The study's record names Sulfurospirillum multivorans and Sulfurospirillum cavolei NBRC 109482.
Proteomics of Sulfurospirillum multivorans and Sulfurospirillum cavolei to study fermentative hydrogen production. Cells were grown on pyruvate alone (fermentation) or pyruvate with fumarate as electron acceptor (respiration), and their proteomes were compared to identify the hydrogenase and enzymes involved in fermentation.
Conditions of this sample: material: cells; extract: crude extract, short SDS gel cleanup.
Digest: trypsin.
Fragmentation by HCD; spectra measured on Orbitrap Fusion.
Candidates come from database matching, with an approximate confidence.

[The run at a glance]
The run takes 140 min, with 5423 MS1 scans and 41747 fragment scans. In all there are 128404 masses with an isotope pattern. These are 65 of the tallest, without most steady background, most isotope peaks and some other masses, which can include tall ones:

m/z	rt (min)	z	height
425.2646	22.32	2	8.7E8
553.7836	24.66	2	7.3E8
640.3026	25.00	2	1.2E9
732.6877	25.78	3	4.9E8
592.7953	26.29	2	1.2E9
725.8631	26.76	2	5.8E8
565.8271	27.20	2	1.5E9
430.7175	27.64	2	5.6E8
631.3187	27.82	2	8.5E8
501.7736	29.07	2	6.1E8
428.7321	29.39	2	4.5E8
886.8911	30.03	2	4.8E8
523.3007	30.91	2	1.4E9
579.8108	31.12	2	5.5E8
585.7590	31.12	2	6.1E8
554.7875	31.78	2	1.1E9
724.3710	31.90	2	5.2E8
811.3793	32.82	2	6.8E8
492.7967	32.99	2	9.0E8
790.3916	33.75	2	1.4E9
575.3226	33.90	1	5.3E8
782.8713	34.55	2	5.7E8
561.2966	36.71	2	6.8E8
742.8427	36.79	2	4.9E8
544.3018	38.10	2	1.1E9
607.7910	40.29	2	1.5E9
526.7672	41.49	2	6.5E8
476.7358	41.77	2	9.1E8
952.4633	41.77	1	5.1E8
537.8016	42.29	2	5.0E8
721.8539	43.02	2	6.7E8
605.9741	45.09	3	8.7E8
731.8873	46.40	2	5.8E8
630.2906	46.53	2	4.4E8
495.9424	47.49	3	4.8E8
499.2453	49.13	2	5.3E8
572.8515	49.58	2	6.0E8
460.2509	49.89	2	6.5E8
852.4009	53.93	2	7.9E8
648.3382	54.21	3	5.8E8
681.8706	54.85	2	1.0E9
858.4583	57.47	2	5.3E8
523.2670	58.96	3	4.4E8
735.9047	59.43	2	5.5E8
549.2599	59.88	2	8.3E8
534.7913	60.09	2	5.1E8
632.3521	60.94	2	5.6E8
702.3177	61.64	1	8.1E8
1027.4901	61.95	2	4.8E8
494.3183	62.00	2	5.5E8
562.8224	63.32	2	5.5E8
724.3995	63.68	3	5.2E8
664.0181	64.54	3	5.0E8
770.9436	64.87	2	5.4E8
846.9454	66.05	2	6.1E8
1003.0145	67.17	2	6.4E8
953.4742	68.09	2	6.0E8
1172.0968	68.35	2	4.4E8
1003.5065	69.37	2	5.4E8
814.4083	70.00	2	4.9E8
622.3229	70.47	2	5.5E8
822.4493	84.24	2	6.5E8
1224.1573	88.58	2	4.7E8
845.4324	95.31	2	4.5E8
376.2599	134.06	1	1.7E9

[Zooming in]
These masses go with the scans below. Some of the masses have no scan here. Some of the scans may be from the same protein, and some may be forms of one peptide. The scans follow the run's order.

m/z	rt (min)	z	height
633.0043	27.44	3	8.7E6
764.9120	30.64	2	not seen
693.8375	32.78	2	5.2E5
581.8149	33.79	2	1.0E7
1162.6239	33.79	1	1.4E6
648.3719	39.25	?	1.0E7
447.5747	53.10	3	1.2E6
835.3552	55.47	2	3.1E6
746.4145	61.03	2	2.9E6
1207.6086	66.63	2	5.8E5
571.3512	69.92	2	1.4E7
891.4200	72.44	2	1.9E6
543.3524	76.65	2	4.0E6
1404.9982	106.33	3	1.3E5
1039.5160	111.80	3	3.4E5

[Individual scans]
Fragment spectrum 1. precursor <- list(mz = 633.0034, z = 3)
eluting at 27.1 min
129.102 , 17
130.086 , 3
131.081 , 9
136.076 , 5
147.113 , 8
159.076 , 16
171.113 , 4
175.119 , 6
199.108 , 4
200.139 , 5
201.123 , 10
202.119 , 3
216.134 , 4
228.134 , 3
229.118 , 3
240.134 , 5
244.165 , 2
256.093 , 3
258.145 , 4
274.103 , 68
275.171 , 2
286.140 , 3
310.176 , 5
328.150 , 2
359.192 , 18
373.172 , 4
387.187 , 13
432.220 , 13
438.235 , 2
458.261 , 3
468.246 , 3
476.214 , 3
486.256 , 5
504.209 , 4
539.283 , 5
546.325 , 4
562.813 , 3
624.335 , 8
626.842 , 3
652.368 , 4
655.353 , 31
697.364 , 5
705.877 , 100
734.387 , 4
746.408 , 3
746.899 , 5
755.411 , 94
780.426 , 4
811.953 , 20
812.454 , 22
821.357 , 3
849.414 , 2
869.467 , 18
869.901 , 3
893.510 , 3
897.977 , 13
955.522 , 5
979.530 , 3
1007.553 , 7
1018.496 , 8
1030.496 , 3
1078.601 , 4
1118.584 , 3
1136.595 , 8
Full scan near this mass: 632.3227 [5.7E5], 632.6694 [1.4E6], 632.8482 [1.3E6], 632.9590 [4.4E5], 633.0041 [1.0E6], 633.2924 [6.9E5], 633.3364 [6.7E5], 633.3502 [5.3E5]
Likeliest peptide: no confident match
Seems to contain ions of: KENLQITGAYK (2+), giving y1 147.11, b2 258.15, y2 310.18, y4 438.24, y5 539.28, y6 652.37, y7 780.43, y8 893.51, b9 955.52, y9 1007.55, b10 1118.58, y10 1136.60

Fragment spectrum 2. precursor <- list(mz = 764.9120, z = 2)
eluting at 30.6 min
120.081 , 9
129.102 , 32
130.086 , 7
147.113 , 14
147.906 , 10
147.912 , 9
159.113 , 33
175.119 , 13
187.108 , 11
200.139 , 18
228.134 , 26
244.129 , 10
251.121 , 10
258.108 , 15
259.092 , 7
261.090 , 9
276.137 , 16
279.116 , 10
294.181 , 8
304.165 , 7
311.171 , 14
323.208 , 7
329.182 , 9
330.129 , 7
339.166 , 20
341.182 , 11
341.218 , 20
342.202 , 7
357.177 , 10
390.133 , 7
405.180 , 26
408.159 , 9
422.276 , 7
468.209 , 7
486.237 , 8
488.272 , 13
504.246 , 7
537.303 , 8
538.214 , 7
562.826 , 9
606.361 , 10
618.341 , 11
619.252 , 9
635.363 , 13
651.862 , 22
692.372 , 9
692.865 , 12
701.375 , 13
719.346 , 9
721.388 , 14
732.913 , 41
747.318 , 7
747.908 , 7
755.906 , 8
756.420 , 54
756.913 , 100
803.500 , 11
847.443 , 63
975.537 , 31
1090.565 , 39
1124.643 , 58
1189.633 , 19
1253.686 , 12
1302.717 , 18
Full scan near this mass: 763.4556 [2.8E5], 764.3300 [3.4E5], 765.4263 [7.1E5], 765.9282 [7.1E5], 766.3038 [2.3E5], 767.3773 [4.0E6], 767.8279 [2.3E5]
Likeliest peptide: M(+15.99)KEPSHTIITISR
Confidence in the match: 90%
Fragment assignments:
y1	175.12
b2	276.14
b3-CH4SO	341.18
b3	405.18
y10++	562.83
y11-H2O++	618.34
parent-CH4SO++	732.91
parent-H2O++	755.91
y7	803.50
y10	1124.64
y11	1253.69

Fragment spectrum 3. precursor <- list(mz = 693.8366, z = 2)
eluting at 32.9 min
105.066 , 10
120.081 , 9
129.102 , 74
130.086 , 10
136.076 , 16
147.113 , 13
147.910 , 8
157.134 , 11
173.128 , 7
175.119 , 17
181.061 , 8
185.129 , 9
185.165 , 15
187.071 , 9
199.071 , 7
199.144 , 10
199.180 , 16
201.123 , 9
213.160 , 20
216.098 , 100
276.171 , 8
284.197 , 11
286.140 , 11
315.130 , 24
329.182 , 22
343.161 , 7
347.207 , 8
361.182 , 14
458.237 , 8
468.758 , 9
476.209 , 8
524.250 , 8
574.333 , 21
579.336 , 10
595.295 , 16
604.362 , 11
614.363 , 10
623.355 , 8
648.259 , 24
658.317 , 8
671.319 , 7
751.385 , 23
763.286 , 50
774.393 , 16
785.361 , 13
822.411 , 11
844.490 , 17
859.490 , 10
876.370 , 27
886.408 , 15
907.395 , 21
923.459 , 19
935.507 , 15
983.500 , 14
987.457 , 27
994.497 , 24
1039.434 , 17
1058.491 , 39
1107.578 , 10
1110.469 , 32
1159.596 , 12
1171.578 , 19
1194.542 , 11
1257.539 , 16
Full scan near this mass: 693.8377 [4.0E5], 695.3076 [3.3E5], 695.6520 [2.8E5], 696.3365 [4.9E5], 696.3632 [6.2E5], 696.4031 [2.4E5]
Likeliest peptide: SQIATTNFTM(+15.99)TR
Confidence in the match: 99%
Fragment assignments:
imm F	120.08
y1	175.12
b2-NH3	199.07
b2	216.10
b3	329.18
y4	524.25
y5	671.32
y6	785.36
y7-CH4SO	822.41
y7	886.41
y8-CH4SO	923.46
y8	987.46
y9-CH4SO	994.50
y9	1058.49
y10-CH4SO	1107.58
y10	1171.58
b11-H2O	1194.54

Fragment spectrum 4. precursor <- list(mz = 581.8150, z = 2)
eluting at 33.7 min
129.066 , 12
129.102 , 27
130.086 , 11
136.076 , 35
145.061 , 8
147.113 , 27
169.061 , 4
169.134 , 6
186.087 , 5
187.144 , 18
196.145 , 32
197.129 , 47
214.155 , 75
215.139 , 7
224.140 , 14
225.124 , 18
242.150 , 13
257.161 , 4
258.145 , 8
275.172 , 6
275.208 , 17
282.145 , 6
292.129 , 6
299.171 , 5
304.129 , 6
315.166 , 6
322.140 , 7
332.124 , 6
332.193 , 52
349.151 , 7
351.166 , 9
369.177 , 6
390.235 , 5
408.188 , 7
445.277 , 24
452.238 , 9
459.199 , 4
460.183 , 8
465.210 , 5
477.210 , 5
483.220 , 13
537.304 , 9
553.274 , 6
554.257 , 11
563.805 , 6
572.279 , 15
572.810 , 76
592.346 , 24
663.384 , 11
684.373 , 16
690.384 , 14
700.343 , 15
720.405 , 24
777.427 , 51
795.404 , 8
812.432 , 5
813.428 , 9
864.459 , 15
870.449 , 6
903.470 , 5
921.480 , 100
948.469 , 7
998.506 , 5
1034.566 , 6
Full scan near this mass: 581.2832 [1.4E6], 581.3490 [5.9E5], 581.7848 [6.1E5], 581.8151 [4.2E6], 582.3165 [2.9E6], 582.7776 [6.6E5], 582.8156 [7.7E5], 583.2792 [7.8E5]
Likeliest peptide: QIGSGGAFIGQK
Confidence in the match: 99%
Fragment assignments:
int GA	129.07
y1-H2O	129.10
y1-NH3	130.09
int GS	145.06
y1	147.11
int GQ	186.09
a2	214.16
b2-H2O	224.14
b2-NH3	225.12
b2	242.15
y2-H2O	257.16
y2-NH3	258.15
y2	275.17
b3-NH3	282.15
b3	299.17
y3-NH3	315.17
y3	332.19
b4-NH3	369.18
y4	445.28
y10-H2O++	452.24
b6-NH3	483.22
b7-H2O	553.27
b7-NH3	554.26
parent-H2O++	572.81
y5	592.35
y6	663.38
b8-H2O	700.34
y7	720.41
y8	777.43
b9-H2O	813.43
y9	864.46
b10-H2O	870.45
y10-H2O	903.47
y10	921.48
b11-H2O	998.51
y11	1034.57
Likely also present: EGYQFFDKK (2+), giving y2 275.21, y3 390.24, y4 537.30, y5 684.37, y6 812.43

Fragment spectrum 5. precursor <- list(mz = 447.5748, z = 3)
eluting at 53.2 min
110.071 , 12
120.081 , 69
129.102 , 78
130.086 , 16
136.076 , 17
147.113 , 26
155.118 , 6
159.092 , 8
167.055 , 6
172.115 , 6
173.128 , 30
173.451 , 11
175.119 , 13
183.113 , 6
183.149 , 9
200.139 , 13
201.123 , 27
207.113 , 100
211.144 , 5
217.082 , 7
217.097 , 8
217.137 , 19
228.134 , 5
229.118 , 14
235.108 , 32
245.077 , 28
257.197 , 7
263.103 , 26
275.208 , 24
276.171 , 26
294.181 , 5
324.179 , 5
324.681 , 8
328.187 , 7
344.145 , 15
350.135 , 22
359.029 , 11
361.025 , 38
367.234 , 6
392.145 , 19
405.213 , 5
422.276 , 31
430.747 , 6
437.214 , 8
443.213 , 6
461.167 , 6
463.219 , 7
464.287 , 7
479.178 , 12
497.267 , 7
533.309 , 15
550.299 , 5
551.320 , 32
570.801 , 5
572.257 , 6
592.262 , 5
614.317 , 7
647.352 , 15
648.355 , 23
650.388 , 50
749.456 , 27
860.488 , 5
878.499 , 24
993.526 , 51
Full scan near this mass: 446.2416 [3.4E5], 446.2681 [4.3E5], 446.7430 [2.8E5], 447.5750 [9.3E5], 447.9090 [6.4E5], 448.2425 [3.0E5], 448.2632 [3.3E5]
Likeliest peptide: LSFDEVVEFKK
Confidence in the match: 99%
Fragment assignments:
imm F	120.08
y1-H2O	129.10
y1-NH3	130.09
y1	147.11
a2	173.13
b2-H2O	183.11
b2	201.12
int SF-CO	207.11
int DE-CO	217.08
int SF-H2O	217.10
int EV	229.12
int SF	235.11
int DE	245.08
y2-H2O	257.20
int FD	263.10
y2	275.21
int FK	276.17
int EVV	328.19
int DEV	344.15
int SFD	350.14
int FDE	392.15
int EFK	405.21
y3	422.28
y7-H2O++	430.75
int DEVV	443.21
b4	463.22
int SFDE	479.18
y8++	497.27
y4-H2O	533.31
y4	551.32
y9++	570.80
b5	592.26
y10++	614.32
y5	650.39
y6	749.46
y7-H2O	860.49
y7	878.50
y8	993.53

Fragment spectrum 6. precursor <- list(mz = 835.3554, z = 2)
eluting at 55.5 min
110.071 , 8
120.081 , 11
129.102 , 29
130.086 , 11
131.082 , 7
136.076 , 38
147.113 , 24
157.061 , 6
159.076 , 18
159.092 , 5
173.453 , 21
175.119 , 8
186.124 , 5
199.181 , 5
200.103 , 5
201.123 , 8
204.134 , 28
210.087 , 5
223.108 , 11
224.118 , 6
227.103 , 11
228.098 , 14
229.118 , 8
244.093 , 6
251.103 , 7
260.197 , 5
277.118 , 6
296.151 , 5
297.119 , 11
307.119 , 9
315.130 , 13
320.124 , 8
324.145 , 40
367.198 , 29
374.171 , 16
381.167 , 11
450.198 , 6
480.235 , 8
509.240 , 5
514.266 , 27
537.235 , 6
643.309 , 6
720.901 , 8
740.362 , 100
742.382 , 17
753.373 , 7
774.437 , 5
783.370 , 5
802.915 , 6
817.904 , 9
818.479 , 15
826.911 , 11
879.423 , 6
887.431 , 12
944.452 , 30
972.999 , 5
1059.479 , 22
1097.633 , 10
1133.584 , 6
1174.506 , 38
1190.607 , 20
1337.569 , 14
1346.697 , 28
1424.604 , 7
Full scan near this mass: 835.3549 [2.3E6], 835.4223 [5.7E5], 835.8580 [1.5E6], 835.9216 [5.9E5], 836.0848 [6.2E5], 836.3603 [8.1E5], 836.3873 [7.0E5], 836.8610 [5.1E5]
Likeliest peptide: ASSSYDDGFPEFYGK
Confidence in the match: 99%
Fragment assignments:
imm F	120.08
y1-H2O	129.10
y1-NH3	130.09
a2	131.08
imm Y	136.08
y1	147.11
b2	159.08
y2-H2O	186.12
y2	204.13
int SY-CO	223.11
int PE	227.10
b3-H2O	228.10
int SY	251.10
int EF	277.12
b4-H2O	315.13
int DGF	320.12
y3	367.20
int FPE	374.17
y4	514.27
int PEFY	537.24
y5	643.31
y6	740.36
y7	887.43
y8	944.45
y9	1059.48
y10	1174.51
y11	1337.57
y12	1424.60

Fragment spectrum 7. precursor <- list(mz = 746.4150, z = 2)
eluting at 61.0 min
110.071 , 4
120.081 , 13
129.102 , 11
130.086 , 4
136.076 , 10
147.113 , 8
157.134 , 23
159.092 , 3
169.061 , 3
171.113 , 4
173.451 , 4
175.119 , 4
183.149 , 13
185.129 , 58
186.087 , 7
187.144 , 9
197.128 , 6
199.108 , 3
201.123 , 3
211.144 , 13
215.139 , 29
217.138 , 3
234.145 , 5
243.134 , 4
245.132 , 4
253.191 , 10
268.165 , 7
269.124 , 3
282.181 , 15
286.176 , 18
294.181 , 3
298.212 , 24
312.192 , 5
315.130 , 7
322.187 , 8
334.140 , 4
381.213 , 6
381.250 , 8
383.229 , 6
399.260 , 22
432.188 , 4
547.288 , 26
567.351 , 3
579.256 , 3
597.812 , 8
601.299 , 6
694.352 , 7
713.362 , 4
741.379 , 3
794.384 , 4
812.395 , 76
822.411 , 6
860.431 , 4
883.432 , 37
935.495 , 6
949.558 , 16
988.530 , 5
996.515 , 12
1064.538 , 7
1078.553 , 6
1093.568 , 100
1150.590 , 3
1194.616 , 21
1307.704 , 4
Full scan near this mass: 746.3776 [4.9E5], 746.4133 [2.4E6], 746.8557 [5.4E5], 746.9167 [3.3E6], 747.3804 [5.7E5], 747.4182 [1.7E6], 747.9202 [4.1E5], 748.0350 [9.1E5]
Likeliest peptide: IAITPLAPNGYFSK
Confidence in the match: 99%
Fragment assignments:
imm F	120.08
y1-H2O	129.10
y1-NH3	130.09
imm Y	136.08
y1	147.11
a2	157.13
int TP-CO	171.11
int PL-CO	183.15
b2	185.13
int IT-CO	187.14
int IT-H2O	197.13
int TP	199.11
int PL	211.14
int IT	215.14
y2	234.15
int AIT-H2O	268.17
int PNG	269.12
int PLA	282.18
int AIT	286.18
int ITP-H2O	294.18
b3	298.21
int ITP	312.19
y3	381.21
b4-H2O	381.25
int AITP	383.23
b4	399.26
int PNGY	432.19
y10++	547.29
int PNGYF	579.26
y11++	597.81
y5	601.30
y7-H2O	794.38
y7	812.40
y8	883.43
y9	996.52
y10	1093.57
y11	1194.62
y12	1307.70
Likely also present: GQEIELQGSIDFR (2+), giving y1 175.12, b2 186.09, b3 315.13, y2 322.19, y6 694.35, y7 822.41, y8 935.50, y9 1064.54

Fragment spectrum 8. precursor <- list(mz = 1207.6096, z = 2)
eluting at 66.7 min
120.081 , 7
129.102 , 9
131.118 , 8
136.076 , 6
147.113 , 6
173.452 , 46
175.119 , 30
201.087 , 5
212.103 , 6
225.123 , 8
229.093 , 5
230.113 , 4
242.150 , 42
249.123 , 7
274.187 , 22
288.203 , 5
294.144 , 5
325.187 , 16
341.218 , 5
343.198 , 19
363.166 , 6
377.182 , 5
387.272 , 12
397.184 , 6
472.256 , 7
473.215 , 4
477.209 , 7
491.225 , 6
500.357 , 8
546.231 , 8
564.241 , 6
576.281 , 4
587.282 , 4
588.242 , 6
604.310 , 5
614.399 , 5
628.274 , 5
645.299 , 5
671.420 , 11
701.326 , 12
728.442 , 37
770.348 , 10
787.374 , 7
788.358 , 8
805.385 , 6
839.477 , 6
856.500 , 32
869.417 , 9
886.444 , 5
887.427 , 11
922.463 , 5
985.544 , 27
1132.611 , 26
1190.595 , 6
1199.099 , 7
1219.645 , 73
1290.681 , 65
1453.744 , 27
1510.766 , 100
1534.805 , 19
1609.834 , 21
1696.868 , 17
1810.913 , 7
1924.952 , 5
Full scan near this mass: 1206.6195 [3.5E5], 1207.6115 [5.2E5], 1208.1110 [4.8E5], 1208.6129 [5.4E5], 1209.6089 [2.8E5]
Likeliest peptide: IQTFNNSVGYASFEQGGNLIVR
Confidence in the match: 99%
Fragment assignments:
imm F	120.08
imm Y	136.08
y1	175.12
int QT-H2O	212.10
b2-NH3	225.12
int NN	229.09
int QT	230.11
b2	242.15
int TF	249.12
y2	274.19
b3-H2O	325.19
int NLI	341.22
b3	343.20
int TFN	363.17
int QTF	377.18
y3	387.27
b4-H2O	472.26
int TFNN	477.21
int QTFN	491.23
y4	500.36
b5-NH3	587.28
b5	604.31
y5	614.40
y6	671.42
b6-NH3	701.33
y7	728.44
b7-H2O	787.37
b7-NH3	788.36
b7	805.39
y8-NH3	839.48
y8	856.50
b8-H2O	886.44
b8-NH3	887.43
y9	985.54
y10	1132.61
parent-NH3++	1199.10
y11	1219.65
y12	1290.68
y13	1453.74
y14	1510.77
y15	1609.83
y16	1696.87
y17	1810.91
y18	1924.95

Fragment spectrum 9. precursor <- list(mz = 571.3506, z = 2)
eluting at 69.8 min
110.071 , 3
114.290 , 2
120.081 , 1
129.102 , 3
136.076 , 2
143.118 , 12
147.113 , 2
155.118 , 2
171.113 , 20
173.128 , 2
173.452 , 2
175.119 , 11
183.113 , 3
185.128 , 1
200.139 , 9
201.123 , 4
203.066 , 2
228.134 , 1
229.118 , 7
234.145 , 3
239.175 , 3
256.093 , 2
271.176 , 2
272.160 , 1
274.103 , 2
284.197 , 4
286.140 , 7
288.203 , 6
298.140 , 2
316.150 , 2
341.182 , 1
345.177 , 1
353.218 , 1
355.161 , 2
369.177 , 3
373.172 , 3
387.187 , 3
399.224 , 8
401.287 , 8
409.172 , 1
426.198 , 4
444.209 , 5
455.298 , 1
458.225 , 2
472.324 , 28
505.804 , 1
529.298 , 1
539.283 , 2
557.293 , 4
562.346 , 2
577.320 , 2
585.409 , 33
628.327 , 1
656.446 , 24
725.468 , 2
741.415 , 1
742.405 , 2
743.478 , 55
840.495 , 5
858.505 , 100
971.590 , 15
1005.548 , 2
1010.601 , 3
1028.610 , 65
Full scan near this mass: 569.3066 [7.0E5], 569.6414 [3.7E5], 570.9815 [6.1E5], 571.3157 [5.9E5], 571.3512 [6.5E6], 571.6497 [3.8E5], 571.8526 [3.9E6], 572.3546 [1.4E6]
Likeliest peptide: IGIDSAIALIR
Confidence in the match: 99%
Fragment assignments:
a2	143.12
b2	171.11
y1	175.12
int AI	185.13
int ID-CO	201.12
int DS	203.07
int ID	229.12
int DSA-H2O	256.09
y2-NH3	271.18
int SAI	272.16
int DSA	274.10
b3	284.20
int GID	286.14
y2	288.20
int IDS-H2O	298.14
int IDS	316.15
int GIDS	373.17
int IDSA	387.19
b4	399.22
y3	401.29
y4-NH3	455.30
y4	472.32
y10-H2O++	505.80
a6	529.30
b6-H2O	539.28
b6	557.29
parent-H2O++	562.35
y5	585.41
y6	656.45
y7-H2O	725.47
b8	741.42
y7	743.48
y8-H2O	840.50
y8	858.51
y9	971.59
y10-H2O	1010.60
y10	1028.61

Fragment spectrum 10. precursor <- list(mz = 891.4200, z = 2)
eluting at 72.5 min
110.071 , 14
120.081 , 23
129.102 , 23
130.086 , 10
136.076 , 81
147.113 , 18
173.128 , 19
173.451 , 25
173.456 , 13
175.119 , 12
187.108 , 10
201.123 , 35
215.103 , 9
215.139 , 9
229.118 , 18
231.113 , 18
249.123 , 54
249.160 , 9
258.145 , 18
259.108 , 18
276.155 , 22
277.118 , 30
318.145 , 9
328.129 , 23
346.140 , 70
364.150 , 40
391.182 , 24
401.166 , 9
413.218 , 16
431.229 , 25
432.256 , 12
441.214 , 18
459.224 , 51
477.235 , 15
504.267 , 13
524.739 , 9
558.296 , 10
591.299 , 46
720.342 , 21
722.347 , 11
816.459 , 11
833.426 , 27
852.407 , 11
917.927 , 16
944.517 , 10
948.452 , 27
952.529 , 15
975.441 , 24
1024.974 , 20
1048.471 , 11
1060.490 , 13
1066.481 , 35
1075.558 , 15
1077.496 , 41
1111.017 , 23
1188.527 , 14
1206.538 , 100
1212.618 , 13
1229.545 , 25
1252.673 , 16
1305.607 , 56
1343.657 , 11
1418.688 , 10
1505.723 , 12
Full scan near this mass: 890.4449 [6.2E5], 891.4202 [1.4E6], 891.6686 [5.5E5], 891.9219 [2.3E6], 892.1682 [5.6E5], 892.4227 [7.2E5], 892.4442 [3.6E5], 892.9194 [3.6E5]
Likeliest peptide: EFSLVEEDLESLDEK
Confidence in the match: 99%
Fragment assignments:
imm F	120.08
y1-H2O	129.10
y1-NH3	130.09
y1	147.11
int SL-CO	173.13
int SL	201.12
int VE	229.12
a2	249.12
y2-H2O	258.15
b2-H2O	259.11
y2	276.16
b2	277.12
b3-H2O	346.14
b3	364.15
y3	391.18
b4-H2O	459.22
b4	477.24
y4	504.27
b5-H2O	558.30
y5	591.30
y6	720.34
y7	833.43
y8	948.45
y9	1077.50
y10-H2O	1188.53
y10	1206.54
y11	1305.61
y12	1418.69
y13	1505.72

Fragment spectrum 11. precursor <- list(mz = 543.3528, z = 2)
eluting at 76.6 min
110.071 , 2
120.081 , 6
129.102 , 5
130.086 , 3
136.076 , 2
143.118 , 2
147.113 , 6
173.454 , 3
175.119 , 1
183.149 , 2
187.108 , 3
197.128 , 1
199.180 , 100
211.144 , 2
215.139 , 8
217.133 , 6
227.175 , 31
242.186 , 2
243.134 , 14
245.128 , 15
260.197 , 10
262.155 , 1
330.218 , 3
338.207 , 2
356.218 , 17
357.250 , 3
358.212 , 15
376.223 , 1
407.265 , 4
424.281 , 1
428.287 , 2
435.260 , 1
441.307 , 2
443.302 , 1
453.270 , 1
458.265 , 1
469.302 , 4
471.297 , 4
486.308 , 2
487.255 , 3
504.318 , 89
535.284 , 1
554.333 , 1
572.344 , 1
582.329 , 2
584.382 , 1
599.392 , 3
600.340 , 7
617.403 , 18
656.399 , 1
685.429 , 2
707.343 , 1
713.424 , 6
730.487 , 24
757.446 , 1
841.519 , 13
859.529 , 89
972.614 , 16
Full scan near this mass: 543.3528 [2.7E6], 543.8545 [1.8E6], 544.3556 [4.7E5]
Likeliest peptide: IIELLPFIK
Confidence in the match: 99%
Fragment assignments:
imm F	120.08
y1-H2O	129.10
y1-NH3	130.09
y1	147.11
int LP-CO	183.15
a2	199.18
int LP	211.14
int IE-CO	215.14
int PF-CO	217.13
b2	227.18
y2-H2O	242.19
int IE	243.13
int PF	245.13
y2	260.20
b3-H2O	338.21
b3	356.22
int LPF	358.21
y3	407.27
a4	441.31
int ELLP	453.27
b4	469.30
int LLPF	471.30
y4-H2O	486.31
y4	504.32
y5	617.40
y6	730.49
y7-H2O	841.52
y7	859.53
y8	972.61

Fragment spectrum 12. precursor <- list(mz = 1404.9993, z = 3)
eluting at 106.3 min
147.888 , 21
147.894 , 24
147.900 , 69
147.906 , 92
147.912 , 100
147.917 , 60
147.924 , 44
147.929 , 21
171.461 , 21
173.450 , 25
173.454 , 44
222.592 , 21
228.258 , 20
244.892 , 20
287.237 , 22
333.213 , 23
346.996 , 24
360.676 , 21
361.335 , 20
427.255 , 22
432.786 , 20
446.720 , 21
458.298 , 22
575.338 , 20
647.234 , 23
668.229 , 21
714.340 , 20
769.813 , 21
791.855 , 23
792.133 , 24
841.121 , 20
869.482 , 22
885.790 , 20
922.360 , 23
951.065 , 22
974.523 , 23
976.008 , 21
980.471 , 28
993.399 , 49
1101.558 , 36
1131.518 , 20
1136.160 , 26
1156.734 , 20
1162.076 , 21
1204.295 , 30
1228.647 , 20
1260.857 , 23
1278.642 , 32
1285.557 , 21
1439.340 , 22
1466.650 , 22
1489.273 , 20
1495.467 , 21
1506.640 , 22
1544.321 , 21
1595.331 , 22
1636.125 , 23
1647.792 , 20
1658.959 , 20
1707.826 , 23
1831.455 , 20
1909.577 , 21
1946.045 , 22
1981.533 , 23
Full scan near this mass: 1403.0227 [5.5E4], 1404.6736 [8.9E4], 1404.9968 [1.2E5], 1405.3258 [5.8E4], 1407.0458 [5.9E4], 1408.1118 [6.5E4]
Likeliest peptide: DPSSMEGFAAPISGDNTVANAMVQLQYDSLSFYNSGIVSK isolated at M+2
Confidence in the match: 55%
Fragment assignments:
y3	333.21
b6	647.23
b9	922.36
b10	993.40
y10	1101.56
y15	1707.83

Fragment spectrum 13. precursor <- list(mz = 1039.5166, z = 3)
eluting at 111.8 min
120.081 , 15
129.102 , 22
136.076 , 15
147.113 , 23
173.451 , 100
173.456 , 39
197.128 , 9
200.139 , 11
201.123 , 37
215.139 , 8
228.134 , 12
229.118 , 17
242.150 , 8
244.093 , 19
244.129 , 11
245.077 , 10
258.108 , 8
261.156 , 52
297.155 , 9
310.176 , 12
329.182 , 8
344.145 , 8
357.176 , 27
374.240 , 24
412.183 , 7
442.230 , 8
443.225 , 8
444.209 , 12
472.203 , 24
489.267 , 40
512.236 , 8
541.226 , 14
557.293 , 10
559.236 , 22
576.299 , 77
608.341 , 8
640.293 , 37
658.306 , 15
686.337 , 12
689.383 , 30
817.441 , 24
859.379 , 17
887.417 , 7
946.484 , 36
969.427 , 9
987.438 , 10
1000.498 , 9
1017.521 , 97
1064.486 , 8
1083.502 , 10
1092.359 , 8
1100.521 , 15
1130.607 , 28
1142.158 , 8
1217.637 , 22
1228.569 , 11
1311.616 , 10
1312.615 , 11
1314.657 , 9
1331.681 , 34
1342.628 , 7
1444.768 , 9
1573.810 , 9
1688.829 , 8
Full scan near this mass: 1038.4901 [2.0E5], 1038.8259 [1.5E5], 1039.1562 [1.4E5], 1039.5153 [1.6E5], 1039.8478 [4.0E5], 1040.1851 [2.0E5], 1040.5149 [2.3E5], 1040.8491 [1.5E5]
Likeliest peptide: DLQDSVNSQLGTAVDEINSIAEQISDINK
Confidence in the match: 99%
Fragment assignments:
y1-H2O	129.10
y1	147.11
int IN-CO	200.14
a2	201.12
int IN	228.13
b2	229.12
int LQ	242.15
int QD	244.09
y2-NH3	244.13
int DE	245.08
int EQ	258.11
y2	261.16
a3	329.18
int VDE	344.15
b3	357.18
y3	374.24
int IAEQ	442.23
int NSQL	443.23
a4	444.21
b4	472.20
y4	489.27
b5-H2O	541.23
y10-NH3++	557.29
b5	559.24
y5	576.30
b6-H2O	640.29
b6	658.31
y6	689.38
y7	817.44
b8	859.38
y8	946.48
b9-H2O	969.43
b9	987.44
y9-NH3	1000.50
y9	1017.52
b10-NH3	1083.50
b10	1100.52
y10	1130.61
y11	1217.64
b13-H2O	1311.62
b13-H2O 13C	1312.62
y12-NH3	1314.66
y12	1331.68
y13	1444.77
y14	1573.81
y15	1688.83

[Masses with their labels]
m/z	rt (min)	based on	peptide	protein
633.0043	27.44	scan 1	unknown	-
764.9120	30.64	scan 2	M(+15.99)KEPSHTIITISR	Cytidylate kinase (A0AA86APF5)
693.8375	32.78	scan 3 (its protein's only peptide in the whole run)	SQIATTNFTM(+15.99)TR	DNA-binding domain-containing protein (A0AA86DXA4) (rests on one peptide)
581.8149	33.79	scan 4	QIGSGGAFIGQK	Cytidylate kinase (A0AA86APF5)
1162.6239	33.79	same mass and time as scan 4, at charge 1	QIGSGGAFIGQK	Cytidylate kinase (A0AA86APF5)
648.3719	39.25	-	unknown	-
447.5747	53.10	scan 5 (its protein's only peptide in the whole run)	LSFDEVVEFKK	NAD(P)H nitroreductase (A0AA86ANC7) (rests on one peptide)
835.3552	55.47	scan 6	ASSSYDDGFPEFYGK	CRISPR-associated protein, Cas5, TM1800 family (A0AA86ALG8)
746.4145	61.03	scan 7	IAITPLAPNGYFSK	CRISPR-associated protein, Cas5, TM1800 family (A0AA86ALG8)
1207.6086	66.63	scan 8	IQTFNNSVGYASFEQGGNLIVR	CRISPR-associated protein, Cas5, TM1800 family (A0AA86ALG8)
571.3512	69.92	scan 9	IGIDSAIALIR	Cytidylate kinase (A0AA86APF5)
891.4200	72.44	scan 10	EFSLVEEDLESLDEK	Cytidylate kinase (A0AA86APF5)
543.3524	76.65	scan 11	IIELLPFIK	CRISPR-associated protein, Cas5, TM1800 family (A0AA86ALG8)
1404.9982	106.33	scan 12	DPSSMEGFAAPISGDNTVANAMVQLQYDSLSFYNSGIVSK isolated at M+2 (uncertain)	flgK, if the peptide is right
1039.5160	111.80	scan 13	DLQDSVNSQLGTAVDEINSIAEQISDINK	flgK

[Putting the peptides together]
- Scans 2, 4, 9 and 10: 4 peptides of Cytidylate kinase (SMUL_2745, A0AA86APF5). These scans cover residues 1-25, 46-60 and 191-201 of its 210 residues.
- Scans 6, 7, 8 and 11: 4 peptides of CRISPR-associated protein, Cas5, TM1800 family (SMUL_1143, A0AA86ALG8). These scans cover residues 62-76, 82-95, 97-118 and 171-179 of its 253 residues.